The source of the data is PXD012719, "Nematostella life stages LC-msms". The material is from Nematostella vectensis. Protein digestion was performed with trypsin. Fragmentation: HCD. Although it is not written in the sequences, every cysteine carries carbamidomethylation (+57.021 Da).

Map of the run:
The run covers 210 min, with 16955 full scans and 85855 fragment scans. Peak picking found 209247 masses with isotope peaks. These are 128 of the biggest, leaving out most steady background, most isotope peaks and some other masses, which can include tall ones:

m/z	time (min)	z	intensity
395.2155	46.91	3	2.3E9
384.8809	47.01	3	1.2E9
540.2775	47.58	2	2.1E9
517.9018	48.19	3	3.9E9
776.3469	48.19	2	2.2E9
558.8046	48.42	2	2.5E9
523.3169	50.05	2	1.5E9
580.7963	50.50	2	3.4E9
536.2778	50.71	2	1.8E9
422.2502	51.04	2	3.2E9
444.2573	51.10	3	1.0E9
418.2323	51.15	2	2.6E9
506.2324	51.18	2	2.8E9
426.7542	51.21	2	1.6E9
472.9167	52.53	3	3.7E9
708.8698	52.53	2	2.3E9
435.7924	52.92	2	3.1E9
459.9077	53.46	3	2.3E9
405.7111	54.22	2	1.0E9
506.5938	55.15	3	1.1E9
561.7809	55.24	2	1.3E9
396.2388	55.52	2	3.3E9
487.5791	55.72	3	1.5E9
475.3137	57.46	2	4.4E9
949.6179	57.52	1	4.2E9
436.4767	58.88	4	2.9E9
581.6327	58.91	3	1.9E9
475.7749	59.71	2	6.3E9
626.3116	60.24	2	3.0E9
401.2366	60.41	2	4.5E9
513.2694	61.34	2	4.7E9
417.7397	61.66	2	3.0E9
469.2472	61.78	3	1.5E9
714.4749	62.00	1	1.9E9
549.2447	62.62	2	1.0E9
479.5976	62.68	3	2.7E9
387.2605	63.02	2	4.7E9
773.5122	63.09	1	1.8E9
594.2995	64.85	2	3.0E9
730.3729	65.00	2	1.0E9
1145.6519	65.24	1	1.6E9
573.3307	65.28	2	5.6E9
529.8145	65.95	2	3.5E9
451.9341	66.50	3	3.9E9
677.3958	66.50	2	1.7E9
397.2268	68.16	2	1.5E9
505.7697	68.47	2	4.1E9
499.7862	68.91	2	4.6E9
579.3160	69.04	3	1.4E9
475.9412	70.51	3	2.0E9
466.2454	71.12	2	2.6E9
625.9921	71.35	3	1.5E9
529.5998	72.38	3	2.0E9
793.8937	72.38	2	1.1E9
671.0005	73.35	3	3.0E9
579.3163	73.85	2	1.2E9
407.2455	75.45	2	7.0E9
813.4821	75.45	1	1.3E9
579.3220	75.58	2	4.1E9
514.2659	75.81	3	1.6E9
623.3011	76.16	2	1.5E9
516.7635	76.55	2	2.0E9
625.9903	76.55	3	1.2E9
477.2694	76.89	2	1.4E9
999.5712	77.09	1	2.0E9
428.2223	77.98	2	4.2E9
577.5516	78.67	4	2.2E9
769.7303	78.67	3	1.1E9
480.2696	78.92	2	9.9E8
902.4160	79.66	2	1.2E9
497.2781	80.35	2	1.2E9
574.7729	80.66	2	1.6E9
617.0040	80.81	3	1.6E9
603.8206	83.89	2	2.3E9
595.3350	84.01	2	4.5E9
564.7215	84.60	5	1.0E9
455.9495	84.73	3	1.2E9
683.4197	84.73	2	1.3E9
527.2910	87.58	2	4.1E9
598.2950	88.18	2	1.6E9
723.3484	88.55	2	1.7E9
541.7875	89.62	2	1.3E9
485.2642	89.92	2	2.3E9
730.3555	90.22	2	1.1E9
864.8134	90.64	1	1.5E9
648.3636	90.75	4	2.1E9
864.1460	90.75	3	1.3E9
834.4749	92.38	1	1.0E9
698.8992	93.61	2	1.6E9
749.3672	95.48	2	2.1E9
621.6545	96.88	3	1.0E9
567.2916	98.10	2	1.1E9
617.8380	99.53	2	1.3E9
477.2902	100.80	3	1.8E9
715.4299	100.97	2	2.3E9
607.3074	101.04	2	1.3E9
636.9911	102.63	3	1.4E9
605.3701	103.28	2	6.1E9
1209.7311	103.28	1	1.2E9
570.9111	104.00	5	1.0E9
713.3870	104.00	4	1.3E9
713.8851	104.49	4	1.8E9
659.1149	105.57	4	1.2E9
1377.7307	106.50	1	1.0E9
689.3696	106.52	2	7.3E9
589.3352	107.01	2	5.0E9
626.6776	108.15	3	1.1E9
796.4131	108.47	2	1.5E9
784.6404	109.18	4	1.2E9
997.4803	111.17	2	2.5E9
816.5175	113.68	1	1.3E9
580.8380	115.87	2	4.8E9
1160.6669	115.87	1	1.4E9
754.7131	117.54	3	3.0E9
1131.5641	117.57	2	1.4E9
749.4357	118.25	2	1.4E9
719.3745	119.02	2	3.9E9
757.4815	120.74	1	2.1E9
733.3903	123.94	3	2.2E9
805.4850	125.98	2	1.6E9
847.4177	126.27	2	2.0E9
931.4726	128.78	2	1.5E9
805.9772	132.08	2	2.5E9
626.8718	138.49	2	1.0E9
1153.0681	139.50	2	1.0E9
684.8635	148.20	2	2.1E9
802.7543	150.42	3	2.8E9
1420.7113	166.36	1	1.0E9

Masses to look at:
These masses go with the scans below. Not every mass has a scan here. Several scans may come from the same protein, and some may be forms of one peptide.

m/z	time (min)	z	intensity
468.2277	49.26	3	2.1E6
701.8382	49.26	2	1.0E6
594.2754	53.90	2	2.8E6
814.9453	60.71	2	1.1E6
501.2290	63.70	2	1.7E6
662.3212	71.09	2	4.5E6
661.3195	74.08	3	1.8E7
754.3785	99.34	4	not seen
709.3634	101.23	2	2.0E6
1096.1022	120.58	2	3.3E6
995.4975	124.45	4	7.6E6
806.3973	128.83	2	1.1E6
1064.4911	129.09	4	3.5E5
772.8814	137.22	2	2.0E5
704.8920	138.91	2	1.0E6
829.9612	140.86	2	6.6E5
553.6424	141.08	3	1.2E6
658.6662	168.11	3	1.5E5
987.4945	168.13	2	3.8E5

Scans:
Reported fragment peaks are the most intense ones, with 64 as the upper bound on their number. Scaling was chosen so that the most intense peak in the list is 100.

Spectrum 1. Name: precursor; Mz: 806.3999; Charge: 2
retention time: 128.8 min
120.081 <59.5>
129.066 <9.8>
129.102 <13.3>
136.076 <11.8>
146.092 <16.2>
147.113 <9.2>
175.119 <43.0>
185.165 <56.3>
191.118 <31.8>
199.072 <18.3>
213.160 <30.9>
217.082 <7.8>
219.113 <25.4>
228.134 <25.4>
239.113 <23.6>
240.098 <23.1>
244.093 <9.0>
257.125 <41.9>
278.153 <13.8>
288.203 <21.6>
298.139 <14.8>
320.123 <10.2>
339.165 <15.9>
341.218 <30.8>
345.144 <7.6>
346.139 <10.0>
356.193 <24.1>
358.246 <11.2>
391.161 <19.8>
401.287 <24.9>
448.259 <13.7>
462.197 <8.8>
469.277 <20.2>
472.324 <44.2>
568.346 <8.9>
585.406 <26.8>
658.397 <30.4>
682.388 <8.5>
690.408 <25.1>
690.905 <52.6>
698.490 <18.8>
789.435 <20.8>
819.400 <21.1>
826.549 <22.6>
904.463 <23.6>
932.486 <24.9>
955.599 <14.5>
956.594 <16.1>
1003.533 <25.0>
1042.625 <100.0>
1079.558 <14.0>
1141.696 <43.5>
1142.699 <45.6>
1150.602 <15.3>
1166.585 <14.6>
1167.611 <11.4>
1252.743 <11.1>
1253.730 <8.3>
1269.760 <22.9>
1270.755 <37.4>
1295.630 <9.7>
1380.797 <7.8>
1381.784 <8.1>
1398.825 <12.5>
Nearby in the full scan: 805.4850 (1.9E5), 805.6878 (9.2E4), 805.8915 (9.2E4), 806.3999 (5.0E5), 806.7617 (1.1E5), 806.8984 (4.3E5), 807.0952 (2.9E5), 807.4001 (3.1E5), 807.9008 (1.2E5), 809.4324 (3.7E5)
Identified fragments: 175.119 -> y1 | 288.203 -> y2 | 401.287 -> y3 | 819.400 -> y6 | 932.486 -> y7 | 1079.558 -> y8 | 1166.585 -> y9 | 1295.630 -> y10 | 217.082 -> b2 | 199.072 -> b2-H2O | 298.139 -> b3-H2O | 120.081 -> imm(F)
Leading candidate: ESVESFIEECIIR as its M+1 isotope
Confidence: 90%

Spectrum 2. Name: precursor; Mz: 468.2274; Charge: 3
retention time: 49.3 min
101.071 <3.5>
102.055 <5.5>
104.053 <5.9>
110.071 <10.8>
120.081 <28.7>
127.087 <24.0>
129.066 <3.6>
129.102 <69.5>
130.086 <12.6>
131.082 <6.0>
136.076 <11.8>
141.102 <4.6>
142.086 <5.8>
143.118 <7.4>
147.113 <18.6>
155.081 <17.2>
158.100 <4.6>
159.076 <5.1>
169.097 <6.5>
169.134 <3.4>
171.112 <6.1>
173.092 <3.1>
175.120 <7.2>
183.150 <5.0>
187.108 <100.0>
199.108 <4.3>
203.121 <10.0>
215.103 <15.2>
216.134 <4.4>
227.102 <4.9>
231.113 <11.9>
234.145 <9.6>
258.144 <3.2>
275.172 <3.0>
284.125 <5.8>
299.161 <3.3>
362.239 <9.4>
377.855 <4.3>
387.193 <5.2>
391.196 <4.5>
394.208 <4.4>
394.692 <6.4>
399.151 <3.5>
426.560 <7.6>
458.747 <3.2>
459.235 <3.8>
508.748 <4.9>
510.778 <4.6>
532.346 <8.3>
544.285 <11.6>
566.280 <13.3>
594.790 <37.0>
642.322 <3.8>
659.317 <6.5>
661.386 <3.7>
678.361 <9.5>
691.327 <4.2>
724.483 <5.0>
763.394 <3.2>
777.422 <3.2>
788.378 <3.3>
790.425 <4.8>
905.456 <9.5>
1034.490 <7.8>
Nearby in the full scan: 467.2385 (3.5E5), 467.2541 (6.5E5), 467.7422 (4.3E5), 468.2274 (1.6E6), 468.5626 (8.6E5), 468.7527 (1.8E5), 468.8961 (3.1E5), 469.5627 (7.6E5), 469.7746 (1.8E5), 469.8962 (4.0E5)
Identified fragments: 147.113 -> y1 | 234.145 -> y2 | 362.239 -> y3 | 532.346 -> y5 | 661.386 -> y6 | 790.425 -> y7 | 905.456 -> y8 | 1034.490 -> y9 | 566.280 -> y10^2 | 377.855 -> y10^3 | 594.790 -> y11^2 | 215.103 -> b2 | 129.102 -> y1-H2O | 130.086 -> y1-NH3 | 216.134 -> y2-H2O | 508.748 -> y9-H2O^2 | 187.108 -> a2 | 284.125 -> internal GPE | 399.151 -> internal GPED | 102.055 -> imm(E)
Leading candidate: DVGPEDEEGIKSK
Confidence: 99%

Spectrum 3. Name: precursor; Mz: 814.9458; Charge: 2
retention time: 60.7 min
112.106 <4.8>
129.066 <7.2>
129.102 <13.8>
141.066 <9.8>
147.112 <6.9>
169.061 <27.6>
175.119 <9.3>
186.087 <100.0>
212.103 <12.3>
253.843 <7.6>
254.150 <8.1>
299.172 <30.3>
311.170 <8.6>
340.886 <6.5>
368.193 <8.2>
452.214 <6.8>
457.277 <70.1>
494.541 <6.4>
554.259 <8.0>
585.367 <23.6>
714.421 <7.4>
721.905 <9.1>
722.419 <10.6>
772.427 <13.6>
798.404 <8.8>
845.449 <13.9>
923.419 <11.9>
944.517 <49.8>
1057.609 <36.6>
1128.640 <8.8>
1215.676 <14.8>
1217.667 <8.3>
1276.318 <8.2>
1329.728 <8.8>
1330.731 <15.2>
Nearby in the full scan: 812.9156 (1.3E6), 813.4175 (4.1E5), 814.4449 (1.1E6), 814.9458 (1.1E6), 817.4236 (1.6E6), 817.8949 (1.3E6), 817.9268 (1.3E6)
Identified fragments: 147.112 -> y1 | 457.277 -> y4 | 585.367 -> y5 | 714.421 -> y6 | 845.449 -> y7 | 944.517 -> y8 | 1057.609 -> y9 | 1128.640 -> y10 | 1215.676 -> y11 | 1329.728 -> y12 | 721.905 -> y13^2 | 186.087 -> b2 | 299.172 -> b3 | 129.102 -> y1-H2O | 169.061 -> b2-NH3 | 554.259 -> b6-NH3 | 212.103 -> internal PN | 311.170 -> internal PNV | 1330.731 -> y12 13C
Leading candidate: GQLNSAIVMEKPNVK as its M+1 isotope
Confidence: 99%

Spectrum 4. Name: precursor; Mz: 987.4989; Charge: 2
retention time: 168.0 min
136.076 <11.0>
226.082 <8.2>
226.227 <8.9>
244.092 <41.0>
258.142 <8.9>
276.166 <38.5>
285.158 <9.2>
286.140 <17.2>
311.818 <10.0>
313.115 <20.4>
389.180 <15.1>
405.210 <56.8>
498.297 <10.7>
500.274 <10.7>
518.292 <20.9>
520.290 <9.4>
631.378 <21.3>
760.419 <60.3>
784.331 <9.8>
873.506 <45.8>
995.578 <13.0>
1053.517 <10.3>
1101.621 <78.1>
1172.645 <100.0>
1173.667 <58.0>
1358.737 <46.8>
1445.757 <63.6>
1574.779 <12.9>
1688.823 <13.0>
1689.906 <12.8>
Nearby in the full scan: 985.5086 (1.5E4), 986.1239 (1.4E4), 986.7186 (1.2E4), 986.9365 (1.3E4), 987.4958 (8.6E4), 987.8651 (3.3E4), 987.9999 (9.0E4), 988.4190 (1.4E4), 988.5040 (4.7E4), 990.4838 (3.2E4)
Identified fragments: 276.166 -> y2 | 405.210 -> y3 | 518.292 -> y4 | 631.378 -> y5 | 760.419 -> y6 | 873.506 -> y7 | 1101.621 -> y9 | 1172.645 -> y10 | 1358.737 -> y11 | 1445.757 -> y12 | 1574.779 -> y13 | 1688.823 -> y14 | 286.140 -> b3 | 500.274 -> y4-H2O | 784.331 -> b7-H2O | 258.142 -> a3 | 226.082 -> internal NE-H2O | 244.092 -> internal NE | 285.158 -> internal GIN
Leading candidate: DGINESWADLLELIETR
Confidence: 99%

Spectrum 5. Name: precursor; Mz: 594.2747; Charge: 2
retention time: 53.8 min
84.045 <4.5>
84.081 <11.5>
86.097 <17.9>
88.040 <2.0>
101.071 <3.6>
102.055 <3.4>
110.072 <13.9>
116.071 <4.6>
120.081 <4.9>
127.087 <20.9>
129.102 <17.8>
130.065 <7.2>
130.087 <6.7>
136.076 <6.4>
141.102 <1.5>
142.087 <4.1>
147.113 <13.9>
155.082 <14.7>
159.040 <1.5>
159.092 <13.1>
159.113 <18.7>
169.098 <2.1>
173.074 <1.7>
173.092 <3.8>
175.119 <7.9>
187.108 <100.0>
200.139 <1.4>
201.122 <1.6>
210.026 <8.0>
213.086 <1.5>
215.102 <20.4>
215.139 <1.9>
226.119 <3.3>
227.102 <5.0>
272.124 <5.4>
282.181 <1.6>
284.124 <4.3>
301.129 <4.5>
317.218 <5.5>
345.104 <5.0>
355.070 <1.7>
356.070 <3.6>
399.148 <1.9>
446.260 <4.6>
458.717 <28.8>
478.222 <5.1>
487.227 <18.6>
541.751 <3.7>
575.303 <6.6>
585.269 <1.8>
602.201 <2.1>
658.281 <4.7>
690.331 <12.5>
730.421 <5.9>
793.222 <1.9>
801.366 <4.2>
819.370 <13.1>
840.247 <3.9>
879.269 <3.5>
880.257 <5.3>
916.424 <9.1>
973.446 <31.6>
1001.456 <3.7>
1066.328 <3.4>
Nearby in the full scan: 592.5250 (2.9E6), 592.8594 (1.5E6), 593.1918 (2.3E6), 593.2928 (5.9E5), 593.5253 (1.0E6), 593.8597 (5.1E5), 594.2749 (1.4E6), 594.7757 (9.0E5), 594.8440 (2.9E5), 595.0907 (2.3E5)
Against scan 2, the neutral mass is about 215.13 Da lighter. Shared peaks include scan 2's b2 and y1. Moved by the same mass: that scan's y5 to 317.218 (y3 here), y6 to 446.260 (y4 here), y7 to 575.303 (y5 here), y8 to 690.331 (y6 here), y9 to 819.370 (y7 here).
Identified fragments: 147.113 -> y1 | 317.218 -> y3 | 446.260 -> y4 | 575.303 -> y5 | 690.331 -> y6 | 819.370 -> y7 | 916.424 -> y8 | 458.717 -> y8^2 | 973.446 -> y9 | 487.227 -> y9^2 | 215.102 -> b2 | 272.124 -> b3 | 129.102 -> y1-H2O | 130.087 -> y1-NH3 | 801.366 -> y7-H2O | 478.222 -> y9-H2O^2 | 88.040 -> a1 | 187.108 -> a2 | 585.269 -> precursor-H2O^2 | 127.087 -> internal GP-CO | 155.082 -> internal GP | 227.102 -> internal PE | 284.124 -> internal GPE | 399.148 -> internal GPED | 84.045 -> imm(E-H2O) | 84.081 -> imm(K-NH3) | 86.097 -> imm(L/I) | 102.055 -> imm(E)
Leading candidate: DVGPEDEEGIK
Confidence: 99%

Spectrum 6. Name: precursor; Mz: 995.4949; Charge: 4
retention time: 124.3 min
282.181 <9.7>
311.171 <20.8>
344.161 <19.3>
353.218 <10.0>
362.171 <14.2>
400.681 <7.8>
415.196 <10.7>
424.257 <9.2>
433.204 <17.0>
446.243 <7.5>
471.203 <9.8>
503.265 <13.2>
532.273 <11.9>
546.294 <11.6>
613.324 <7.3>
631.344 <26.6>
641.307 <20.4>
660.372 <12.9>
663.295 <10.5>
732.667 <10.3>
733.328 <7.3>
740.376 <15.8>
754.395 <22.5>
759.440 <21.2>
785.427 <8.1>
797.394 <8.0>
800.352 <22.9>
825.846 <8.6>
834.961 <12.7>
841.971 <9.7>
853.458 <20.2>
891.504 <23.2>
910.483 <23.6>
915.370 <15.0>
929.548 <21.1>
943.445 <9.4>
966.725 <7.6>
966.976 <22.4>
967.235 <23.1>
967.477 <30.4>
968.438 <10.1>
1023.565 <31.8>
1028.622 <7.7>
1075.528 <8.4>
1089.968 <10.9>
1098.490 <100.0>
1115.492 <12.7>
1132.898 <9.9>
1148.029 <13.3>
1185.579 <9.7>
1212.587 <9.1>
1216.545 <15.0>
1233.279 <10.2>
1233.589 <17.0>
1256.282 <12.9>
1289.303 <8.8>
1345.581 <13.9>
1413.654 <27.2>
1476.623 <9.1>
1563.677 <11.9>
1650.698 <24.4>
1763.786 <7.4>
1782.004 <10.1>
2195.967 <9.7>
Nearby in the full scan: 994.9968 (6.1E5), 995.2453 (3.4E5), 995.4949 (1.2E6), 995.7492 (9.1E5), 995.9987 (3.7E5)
Identified fragments: no ion series assigned
Leading candidate: no reliable match

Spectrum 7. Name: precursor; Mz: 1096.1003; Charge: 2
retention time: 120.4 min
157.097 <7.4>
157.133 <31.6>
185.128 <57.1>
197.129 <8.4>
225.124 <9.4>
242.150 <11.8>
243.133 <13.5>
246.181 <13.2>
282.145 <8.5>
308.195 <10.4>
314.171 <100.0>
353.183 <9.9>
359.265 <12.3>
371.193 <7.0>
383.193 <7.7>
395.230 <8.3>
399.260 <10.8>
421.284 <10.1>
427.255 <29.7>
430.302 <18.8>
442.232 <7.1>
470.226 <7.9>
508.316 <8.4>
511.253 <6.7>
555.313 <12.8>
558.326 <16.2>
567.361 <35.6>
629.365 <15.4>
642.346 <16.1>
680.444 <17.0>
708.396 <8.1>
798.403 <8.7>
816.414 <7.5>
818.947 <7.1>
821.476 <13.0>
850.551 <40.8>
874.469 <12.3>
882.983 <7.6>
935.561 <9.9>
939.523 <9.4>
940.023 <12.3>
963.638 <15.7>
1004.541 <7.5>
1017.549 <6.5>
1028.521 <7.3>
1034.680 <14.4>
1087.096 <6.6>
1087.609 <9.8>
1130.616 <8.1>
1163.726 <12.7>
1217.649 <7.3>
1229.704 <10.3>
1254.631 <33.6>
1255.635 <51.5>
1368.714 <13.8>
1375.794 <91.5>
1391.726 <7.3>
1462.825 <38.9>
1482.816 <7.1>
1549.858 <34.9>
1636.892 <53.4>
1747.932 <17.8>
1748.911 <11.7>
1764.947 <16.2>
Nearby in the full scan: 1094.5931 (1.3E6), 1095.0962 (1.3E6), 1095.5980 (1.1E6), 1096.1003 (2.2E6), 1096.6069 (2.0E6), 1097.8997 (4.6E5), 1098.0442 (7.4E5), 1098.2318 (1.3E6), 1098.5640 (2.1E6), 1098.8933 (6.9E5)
Identified fragments: 246.181 -> y2 | 359.265 -> y3 | 430.302 -> y4 | 567.361 -> y5 | 680.444 -> y6 | 850.551 -> y8 | 963.638 -> y9 | 1034.680 -> y10 | 1375.794 -> y13 | 1462.825 -> y14 | 1549.858 -> y15 | 1636.892 -> y16 | 818.947 -> y16^2 | 1764.947 -> y17 | 882.983 -> y17^2 | 939.523 -> y18^2 | 185.128 -> b2 | 314.171 -> b3 | 427.255 -> b4 | 555.313 -> b5 | 642.346 -> b6 | 816.414 -> b8 | 1747.932 -> y17-NH3 | 874.469 -> y17-NH3^2 | 798.403 -> b8-H2O | 157.133 -> a2 | 399.260 -> a4 | 1087.096 -> precursor-H2O^2 | 225.124 -> internal LE-H2O | 242.150 -> internal IQ | 243.133 -> internal LE | 353.183 -> internal EIQ-H2O | 371.193 -> internal EIQ | 940.023 -> y18^2 13C
Leading candidate: ALEIQSSSPDEAIGLLHAIVK
Confidence: 99%

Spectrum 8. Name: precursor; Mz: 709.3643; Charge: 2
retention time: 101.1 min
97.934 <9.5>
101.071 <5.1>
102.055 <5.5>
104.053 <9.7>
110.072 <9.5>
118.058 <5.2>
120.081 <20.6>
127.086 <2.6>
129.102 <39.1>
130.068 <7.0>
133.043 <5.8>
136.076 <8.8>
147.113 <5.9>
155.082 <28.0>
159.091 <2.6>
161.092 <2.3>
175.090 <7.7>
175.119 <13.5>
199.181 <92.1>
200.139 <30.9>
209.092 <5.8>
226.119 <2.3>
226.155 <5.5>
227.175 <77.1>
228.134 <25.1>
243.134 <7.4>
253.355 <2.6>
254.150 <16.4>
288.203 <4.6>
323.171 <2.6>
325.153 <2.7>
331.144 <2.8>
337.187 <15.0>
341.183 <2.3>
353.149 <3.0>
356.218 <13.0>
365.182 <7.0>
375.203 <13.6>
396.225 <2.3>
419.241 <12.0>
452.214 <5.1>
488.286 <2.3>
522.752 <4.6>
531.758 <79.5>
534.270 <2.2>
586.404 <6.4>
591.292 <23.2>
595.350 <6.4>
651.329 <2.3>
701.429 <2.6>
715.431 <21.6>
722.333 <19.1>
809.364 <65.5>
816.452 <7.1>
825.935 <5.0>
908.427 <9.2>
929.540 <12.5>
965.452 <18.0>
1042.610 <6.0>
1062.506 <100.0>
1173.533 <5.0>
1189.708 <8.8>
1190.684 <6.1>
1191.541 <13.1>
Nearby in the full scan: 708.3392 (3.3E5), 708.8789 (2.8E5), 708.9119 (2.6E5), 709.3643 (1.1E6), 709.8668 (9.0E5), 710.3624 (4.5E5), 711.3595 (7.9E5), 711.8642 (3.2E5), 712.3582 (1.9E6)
Identified fragments: 175.119 -> y1 | 288.203 -> y2 | 419.241 -> y3 | 534.270 -> y4 | 591.292 -> y5 | 722.333 -> y6 | 809.364 -> y7 | 908.427 -> y8 | 965.452 -> y9 | 1062.506 -> y10 | 531.758 -> y10^2 | 1191.541 -> y11 | 227.175 -> b2 | 356.218 -> b3 | 522.752 -> y10-H2O^2 | 1173.533 -> y11-H2O | 199.181 -> a2 | 127.086 -> internal PG-CO | 155.082 -> internal PG | 243.134 -> internal LE | 254.150 -> internal PGV | 341.183 -> internal PGVS | 102.055 -> imm(E) | 104.053 -> imm(M)
Leading candidate: LLEPGVSMGDMLR
Confidence: 99%

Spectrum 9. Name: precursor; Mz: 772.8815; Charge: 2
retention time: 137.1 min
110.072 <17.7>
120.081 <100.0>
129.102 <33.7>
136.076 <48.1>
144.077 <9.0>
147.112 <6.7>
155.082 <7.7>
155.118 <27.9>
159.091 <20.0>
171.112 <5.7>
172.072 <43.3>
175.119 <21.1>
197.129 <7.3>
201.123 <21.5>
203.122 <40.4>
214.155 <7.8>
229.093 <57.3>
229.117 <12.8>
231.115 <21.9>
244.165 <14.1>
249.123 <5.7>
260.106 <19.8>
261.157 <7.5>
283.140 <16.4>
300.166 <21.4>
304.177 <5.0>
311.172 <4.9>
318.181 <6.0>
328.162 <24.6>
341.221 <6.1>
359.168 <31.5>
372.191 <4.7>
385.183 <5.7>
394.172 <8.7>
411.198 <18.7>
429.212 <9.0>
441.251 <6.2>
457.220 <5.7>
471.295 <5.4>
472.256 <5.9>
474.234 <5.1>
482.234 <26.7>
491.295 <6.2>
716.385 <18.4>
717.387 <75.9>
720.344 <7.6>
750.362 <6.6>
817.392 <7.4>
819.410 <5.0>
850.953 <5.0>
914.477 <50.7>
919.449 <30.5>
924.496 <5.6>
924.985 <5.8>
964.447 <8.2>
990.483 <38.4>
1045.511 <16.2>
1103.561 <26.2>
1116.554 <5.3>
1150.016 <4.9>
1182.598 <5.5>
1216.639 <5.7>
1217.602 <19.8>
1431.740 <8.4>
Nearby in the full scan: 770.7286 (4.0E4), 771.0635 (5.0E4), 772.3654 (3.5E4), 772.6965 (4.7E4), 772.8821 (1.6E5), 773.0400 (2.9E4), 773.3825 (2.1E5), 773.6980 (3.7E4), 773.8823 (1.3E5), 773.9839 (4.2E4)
Identified fragments: 147.112 -> y1 | 441.251 -> y3 | 914.477 -> y7 | 1045.511 -> y8 | 1116.554 -> y9 | 1217.602 -> y10 | 172.072 -> b1 | 229.093 -> b2 | 328.162 -> b3 | 429.212 -> b4 | 129.102 -> y1-H2O | 411.198 -> b4-H2O | 482.234 -> b5-H2O | 144.077 -> a1 | 300.166 -> a3 | 474.234 -> internal PTFQ | 120.081 -> imm(F)
Leading candidate: [Carbamyl]-QGVTAMPTFQFFK
Confidence: 90%

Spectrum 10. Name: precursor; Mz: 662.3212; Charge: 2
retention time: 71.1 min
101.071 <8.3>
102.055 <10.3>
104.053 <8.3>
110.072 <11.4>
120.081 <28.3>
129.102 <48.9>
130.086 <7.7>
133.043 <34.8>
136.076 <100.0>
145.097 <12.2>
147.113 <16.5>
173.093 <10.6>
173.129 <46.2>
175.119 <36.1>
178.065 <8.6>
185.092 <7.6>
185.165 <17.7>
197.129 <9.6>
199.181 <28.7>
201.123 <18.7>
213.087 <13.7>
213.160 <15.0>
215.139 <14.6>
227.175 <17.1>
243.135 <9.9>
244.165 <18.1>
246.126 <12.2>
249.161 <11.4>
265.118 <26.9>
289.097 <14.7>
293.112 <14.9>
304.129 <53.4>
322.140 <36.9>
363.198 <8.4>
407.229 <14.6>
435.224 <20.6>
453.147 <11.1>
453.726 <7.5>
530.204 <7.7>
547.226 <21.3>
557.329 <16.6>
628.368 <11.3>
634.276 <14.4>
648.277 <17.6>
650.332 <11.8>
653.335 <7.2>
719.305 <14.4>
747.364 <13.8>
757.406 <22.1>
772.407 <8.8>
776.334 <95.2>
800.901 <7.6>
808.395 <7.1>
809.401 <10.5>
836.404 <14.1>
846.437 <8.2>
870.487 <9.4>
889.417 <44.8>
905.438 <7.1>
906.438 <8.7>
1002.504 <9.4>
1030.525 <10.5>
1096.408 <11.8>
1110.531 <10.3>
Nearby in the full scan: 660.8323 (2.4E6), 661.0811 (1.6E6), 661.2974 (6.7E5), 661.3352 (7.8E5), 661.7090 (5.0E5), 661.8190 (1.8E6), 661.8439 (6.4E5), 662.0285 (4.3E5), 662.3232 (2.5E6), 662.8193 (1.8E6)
Identified fragments: 147.113 -> y1 | 557.329 -> y5 | 628.368 -> y6 | 757.406 -> y7 | 870.487 -> y8 | 1030.525 -> y9 | 293.112 -> b2 | 453.147 -> b3 | 129.102 -> y1-H2O | 130.086 -> y1-NH3 | 265.118 -> a2 | 102.055 -> imm(E) | 133.043 -> imm(C(cam)) | 136.076 -> imm(Y)
Leading candidate: YECLEAPLAEK as its M+1 isotope
Confidence: 90%

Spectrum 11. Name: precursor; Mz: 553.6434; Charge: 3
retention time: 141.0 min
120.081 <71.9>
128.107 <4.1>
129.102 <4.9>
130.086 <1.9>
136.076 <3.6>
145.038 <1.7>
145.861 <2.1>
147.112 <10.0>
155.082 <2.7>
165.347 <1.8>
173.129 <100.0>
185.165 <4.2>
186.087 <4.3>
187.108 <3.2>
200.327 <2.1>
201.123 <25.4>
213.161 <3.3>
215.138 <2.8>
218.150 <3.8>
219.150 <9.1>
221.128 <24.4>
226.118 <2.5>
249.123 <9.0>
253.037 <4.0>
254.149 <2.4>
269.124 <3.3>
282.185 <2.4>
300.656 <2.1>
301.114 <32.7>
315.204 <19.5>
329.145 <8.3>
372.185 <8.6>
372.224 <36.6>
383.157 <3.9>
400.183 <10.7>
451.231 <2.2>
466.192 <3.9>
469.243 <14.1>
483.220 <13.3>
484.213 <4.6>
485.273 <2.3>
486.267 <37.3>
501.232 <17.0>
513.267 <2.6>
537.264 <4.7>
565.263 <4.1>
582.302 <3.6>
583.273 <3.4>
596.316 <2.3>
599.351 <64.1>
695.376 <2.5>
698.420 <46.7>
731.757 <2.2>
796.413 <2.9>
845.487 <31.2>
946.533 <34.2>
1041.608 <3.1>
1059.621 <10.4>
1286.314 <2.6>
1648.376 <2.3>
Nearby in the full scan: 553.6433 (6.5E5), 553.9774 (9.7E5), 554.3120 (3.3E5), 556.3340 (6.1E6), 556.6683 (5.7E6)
Identified fragments: 147.112 -> y1 | 218.150 -> y2 | 315.204 -> y3 | 372.224 -> y4 | 486.267 -> y5 | 599.351 -> y6 | 698.420 -> y7 | 845.487 -> y8 | 946.533 -> y9 | 1059.621 -> y10 | 201.123 -> b2 | 501.232 -> b5 | 129.102 -> y1-H2O | 130.086 -> y1-NH3 | 469.243 -> y5-NH3 | 1041.608 -> y10-H2O | 254.149 -> b3-H2O | 483.220 -> b5-H2O | 583.273 -> b6-NH3 | 695.376 -> b7-H2O | 796.413 -> b8-H2O | 173.129 -> a2 | 155.082 -> internal GP | 185.165 -> internal VI-CO | 186.087 -> internal AN | 213.161 -> internal VI | 215.138 -> internal IT | 221.128 -> internal TF-CO | 226.118 -> internal GPA | 249.123 -> internal TF | 269.124 -> internal NGP | 301.114 -> internal AND | 329.145 -> internal NDV | 400.183 -> internal ANDV | 120.081 -> imm(F)
Leading candidate: SIANDVITFVLNGPAK
Confidence: 99%

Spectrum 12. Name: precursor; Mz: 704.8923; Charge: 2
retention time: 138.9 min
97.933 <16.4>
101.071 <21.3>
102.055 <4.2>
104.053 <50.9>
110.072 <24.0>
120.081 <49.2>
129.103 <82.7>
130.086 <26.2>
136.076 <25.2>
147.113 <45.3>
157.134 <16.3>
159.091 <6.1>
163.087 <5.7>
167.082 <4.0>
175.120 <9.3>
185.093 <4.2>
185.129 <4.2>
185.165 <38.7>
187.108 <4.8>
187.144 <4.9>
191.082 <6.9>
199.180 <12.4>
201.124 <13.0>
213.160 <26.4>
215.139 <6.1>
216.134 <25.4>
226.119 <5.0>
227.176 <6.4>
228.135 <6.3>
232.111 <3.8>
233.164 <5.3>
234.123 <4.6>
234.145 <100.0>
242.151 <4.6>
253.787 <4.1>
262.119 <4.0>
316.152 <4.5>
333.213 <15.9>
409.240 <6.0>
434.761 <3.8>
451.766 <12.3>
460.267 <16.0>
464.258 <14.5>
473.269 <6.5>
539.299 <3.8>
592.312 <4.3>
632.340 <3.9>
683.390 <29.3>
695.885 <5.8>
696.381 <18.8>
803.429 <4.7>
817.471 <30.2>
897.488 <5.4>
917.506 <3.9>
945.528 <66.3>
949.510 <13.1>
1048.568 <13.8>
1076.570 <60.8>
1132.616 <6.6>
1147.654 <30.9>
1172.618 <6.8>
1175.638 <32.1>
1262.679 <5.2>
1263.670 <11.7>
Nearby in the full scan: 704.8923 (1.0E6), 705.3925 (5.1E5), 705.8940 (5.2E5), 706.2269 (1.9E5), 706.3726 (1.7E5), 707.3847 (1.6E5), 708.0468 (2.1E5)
Identified fragments: 147.113 -> y1 | 234.145 -> y2 | 333.213 -> y3 | 464.258 -> y4 | 592.312 -> y5 | 949.510 -> y8 | 191.082 -> b1 | 460.267 -> b3 | 817.471 -> b6 | 409.240 -> b6^2 | 945.528 -> b7 | 473.269 -> b7^2 | 1076.570 -> b8 | 1175.638 -> b9 | 1262.679 -> b10 | 129.103 -> y1-H2O | 130.086 -> y1-NH3 | 216.134 -> y2-H2O | 163.087 -> a1 | 695.885 -> precursor-H2O^2 | 696.381 -> precursor-NH3^2 | 187.108 -> internal VS | 242.151 -> internal LQ | 101.071 -> imm(Q) | 104.053 -> imm(M) | 120.081 -> imm(F)
Leading candidate: [Carbamyl]-FIRPFLQMVSK
Confidence: 85%

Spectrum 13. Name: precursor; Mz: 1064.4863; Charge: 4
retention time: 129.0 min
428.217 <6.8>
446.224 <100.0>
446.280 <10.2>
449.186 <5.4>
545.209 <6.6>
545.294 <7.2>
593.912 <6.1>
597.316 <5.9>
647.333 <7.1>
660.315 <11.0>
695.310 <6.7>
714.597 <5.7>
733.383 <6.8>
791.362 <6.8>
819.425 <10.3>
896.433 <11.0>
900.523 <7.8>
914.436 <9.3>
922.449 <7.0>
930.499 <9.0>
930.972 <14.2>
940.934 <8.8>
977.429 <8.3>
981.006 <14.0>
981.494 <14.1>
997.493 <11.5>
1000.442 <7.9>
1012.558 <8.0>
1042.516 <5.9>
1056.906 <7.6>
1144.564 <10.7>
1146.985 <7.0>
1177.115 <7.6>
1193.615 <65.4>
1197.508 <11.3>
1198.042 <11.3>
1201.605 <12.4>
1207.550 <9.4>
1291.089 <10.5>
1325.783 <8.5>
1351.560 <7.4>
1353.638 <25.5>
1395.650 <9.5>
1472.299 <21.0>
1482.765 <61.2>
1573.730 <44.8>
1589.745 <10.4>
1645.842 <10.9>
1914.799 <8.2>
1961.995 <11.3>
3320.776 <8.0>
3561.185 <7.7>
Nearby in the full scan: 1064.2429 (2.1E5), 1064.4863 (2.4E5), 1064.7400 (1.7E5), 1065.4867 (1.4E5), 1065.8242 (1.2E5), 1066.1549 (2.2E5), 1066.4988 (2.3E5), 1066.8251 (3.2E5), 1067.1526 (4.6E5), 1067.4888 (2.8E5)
Identified fragments: 446.224 -> y4 | 545.294 -> y5 | 660.315 -> y6 | 791.362 -> y7 | 1351.560 -> y11 | 1146.985 -> y21^2 | 1197.508 -> y22^2 | 1000.442 -> y37^4 | 930.972 -> b17^2 | 1961.995 -> b18 | 981.494 -> b18^2 | 1395.650 -> b27^2 | 428.217 -> y4-H2O | 1573.730 -> b30-NH3^2
Leading candidate: VRGPSPLN[Deamidated]PDEIQDDLLTPCSPGDSGAIEMNWMDVPSDK as its M+1 isotope
Confidence: 40%
Other possibilities: VRGPSPLNPDEIQ[Deamidated]DDLLTPCSPGDSGAIEMNWMDVPSDK as its M+1 isotope, 15%

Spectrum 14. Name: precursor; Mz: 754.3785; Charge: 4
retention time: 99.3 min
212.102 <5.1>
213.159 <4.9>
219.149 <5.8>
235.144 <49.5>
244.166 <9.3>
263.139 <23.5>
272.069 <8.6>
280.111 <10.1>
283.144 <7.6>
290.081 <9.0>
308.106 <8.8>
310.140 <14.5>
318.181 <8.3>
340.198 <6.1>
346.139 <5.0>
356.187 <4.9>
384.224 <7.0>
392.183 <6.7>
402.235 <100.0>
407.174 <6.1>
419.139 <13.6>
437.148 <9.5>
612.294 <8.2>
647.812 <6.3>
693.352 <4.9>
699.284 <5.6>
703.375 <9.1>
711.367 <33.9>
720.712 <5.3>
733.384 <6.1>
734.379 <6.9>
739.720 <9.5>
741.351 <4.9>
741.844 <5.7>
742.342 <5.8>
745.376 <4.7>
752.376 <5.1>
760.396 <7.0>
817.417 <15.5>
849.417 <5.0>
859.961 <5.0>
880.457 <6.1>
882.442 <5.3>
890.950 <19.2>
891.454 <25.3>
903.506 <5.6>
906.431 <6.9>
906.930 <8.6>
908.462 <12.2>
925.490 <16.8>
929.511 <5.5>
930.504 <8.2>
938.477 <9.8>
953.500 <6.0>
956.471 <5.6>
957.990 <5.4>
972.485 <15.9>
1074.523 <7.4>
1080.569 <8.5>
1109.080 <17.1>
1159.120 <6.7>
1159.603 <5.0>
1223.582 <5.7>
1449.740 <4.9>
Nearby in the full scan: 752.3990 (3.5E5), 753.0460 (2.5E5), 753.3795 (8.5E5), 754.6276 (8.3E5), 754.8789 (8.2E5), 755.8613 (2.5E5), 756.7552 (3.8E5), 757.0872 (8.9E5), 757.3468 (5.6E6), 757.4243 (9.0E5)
Identified fragments: 402.235 -> y4 | 711.367 -> y7 | 356.187 -> y7^2 | 953.500 -> y9 | 859.961 -> y16^2 | 925.490 -> y17^2 | 1080.569 -> y20^2 | 720.712 -> y20^3 | 1109.080 -> y21^2 | 739.720 -> y21^3 | 263.139 -> b2 | 392.183 -> b3 | 699.284 -> b5 | 384.224 -> y4-H2O | 693.352 -> y7-H2O | 235.144 -> a2 | 212.102 -> internal PN | 272.069 -> internal EC-H2O | 280.111 -> internal CF-CO | 290.081 -> internal EC | 308.106 -> internal CF | 310.140 -> internal PPD | 340.198 -> internal NKP | 407.174 -> internal CFV | 419.139 -> internal ECF-H2O | 437.148 -> internal ECF
Leading candidate: YVECFVGPNVMAVHTMLINKPPDPGTK
Confidence: 90%

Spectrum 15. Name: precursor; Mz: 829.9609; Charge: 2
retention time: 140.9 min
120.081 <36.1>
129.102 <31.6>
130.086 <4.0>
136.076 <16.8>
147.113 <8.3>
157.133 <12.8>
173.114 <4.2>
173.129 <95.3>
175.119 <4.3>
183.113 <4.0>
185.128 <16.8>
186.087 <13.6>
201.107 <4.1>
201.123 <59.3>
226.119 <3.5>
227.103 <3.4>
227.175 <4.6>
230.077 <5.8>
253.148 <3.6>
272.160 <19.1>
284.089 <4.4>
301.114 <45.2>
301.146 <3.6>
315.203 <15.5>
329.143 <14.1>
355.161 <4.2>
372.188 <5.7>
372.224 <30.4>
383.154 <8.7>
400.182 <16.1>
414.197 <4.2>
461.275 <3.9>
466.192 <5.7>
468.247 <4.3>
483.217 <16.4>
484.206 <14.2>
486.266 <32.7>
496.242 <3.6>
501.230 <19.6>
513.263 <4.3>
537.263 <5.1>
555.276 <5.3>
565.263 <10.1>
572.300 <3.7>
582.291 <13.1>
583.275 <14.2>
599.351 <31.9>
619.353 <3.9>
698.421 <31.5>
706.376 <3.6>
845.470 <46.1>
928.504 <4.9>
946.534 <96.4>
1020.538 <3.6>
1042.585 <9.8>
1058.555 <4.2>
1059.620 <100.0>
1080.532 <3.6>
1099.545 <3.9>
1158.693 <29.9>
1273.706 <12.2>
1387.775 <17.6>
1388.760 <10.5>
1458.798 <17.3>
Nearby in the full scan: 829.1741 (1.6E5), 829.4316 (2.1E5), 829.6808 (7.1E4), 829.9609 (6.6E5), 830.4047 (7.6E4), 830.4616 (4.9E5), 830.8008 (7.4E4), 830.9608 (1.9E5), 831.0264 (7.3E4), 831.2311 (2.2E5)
The same neutral mass as scan 11, at another charge and at about the same time. Shared peaks include scan 11's y1, y3, y4, y5, y6, y7, y9 and y10.
Identified fragments: 147.113 -> y1 | 315.203 -> y3 | 372.224 -> y4 | 486.266 -> y5 | 599.351 -> y6 | 698.421 -> y7 | 946.534 -> y9 | 1059.620 -> y10 | 1158.693 -> y11 | 1273.706 -> y12 | 1458.798 -> y14 | 201.123 -> b2 | 272.160 -> b3 | 501.230 -> b5 | 129.102 -> y1-H2O | 130.086 -> y1-NH3 | 1042.585 -> y10-NH3 | 183.113 -> b2-H2O | 483.217 -> b5-H2O | 484.206 -> b5-NH3 | 582.291 -> b6-H2O | 583.275 -> b6-NH3 | 173.129 -> a2 | 157.133 -> internal IA-CO | 185.128 -> internal IA | 186.087 -> internal AN | 226.119 -> internal GPA | 230.077 -> internal ND | 301.114 -> internal AND | 329.143 -> internal NDV | 400.182 -> internal ANDV | 414.197 -> internal IAND | 461.275 -> internal VITF | 120.081 -> imm(F)
Leading candidate: SIANDVITFVLNGPAK
Confidence: 99%

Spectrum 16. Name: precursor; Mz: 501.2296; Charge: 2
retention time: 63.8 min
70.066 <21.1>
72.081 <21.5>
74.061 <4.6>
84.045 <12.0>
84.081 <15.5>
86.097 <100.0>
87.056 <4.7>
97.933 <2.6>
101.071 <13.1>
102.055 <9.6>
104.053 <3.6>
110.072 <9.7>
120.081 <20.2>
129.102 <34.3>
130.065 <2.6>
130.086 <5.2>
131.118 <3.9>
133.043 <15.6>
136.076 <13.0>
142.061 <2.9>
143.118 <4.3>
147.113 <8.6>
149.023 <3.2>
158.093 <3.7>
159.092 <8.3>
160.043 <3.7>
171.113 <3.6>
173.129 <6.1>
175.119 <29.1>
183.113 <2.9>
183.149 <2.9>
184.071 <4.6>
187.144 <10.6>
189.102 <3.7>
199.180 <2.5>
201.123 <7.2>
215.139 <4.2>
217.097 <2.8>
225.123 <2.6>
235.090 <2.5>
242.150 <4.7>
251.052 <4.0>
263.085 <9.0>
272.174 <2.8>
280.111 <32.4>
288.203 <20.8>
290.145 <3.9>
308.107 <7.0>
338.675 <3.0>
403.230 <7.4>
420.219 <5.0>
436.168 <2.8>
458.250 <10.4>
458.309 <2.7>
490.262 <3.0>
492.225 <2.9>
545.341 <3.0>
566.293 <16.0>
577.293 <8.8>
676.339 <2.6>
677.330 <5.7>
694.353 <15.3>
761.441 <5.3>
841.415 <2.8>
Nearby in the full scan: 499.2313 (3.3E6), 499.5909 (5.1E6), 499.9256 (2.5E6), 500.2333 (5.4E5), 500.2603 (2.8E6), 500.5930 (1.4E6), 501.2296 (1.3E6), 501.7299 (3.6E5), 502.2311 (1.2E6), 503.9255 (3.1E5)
Identified fragments: 175.119 -> y1 | 290.145 -> y2 | 403.230 -> y3 | 566.293 -> y4 | 694.353 -> y5 | 841.415 -> y6 | 308.107 -> b2 | 436.168 -> b3 | 158.093 -> y1-NH3 | 676.339 -> y5-H2O | 677.330 -> y5-NH3 | 338.675 -> y5-H2O^2 | 133.043 -> a1 | 280.111 -> a2 | 492.225 -> precursor-H2O^2 | 84.045 -> imm(Q-NH3) | 86.097 -> imm(L/I) | 101.071 -> imm(Q) | 120.081 -> imm(F) | 136.076 -> imm(Y)
Leading candidate: CFQYLDR
Confidence: 99%

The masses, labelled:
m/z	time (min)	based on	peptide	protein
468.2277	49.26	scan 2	DVGPEDEEGIKSK	PCI domain-containing protein (A7SXG5)
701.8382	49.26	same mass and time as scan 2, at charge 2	DVGPEDEEGIKSK	PCI domain-containing protein (A7SXG5)
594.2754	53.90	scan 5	DVGPEDEEGIK	PCI domain-containing protein (A7SXG5)
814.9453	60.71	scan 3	GQLNSAIVMEKPNVK as its M+1 isotope	vesicle-fusing ATPase (A7SK75)
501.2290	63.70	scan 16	CFQYLDR	vesicle-fusing ATPase (A7SK75)
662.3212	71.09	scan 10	YECLEAPLAEK as its M+1 isotope	Spectrin beta chain (A7S1C0)
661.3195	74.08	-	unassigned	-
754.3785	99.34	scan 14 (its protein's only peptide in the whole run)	YVECFVGPNVMAVHTMLINKPPDPGTK	phytanoyl-CoA dioxygenase (A7S3H7) (rests on one peptide)
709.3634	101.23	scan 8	LLEPGVSMGDMLR	vesicle-fusing ATPase (A7SK75)
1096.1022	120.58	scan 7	ALEIQSSSPDEAIGLLHAIVK	PCI domain-containing protein (A7SXG5)
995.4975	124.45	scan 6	unassigned	-
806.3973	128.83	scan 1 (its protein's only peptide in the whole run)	ESVESFIEECIIR as its M+1 isotope	Photolyase/cryptochrome alpha/beta domain-containing protein (A7T6S3) (rests on one peptide)
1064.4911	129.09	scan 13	VRGPSPLN[Deamidated]PDEIQDDLLTPCSPGDSGAIEMNWMDVPSDK as its M+1 isotope (only a guess)	vesicle-fusing ATPase (A7SK75), if the peptide is right
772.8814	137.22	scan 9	[Carbamyl]-QGVTAMPTFQFFK	Thioredoxin-like protein 1 (A7S3A4)
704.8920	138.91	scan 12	[Carbamyl]-FIRPFLQMVSK	PCI domain-containing protein (A7SXG5)
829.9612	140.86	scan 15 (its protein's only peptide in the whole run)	SIANDVITFVLNGPAK	Carboxypeptidase Q (A7S6G6) (rests on one peptide)
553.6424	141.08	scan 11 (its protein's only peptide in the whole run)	SIANDVITFVLNGPAK	Carboxypeptidase Q (A7S6G6) (rests on one peptide)
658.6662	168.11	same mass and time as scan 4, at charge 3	DGINESWADLLELIETR	Spectrin beta chain (A7S1C0)
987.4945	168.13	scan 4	DGINESWADLLELIETR	Spectrin beta chain (A7S1C0)

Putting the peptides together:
- Scans 2, 5, 7 and 12: 4 peptides of PCI domain-containing protein (NEMVEDRAFT_v1g219029, A7SXG5). These scans cover residues 8-28, 30-42 and 68-78 of its 405 residues.
- Scans 3, 8 and 16: 3 peptides of vesicle-fusing ATPase (NEMVEDRAFT_v1g245819, A7SK75). These scans cover residues 60-66, 116-130 and 402-414 of its 442 residues. Scan 13 may belong here too.
- Scans 4 and 10: 2 peptides of Spectrin beta chain (NEMVEDRAFT_v1g165235, A7S1C0). These scans cover residues 1448-1458 and 1761-1777 of its 2297 residues.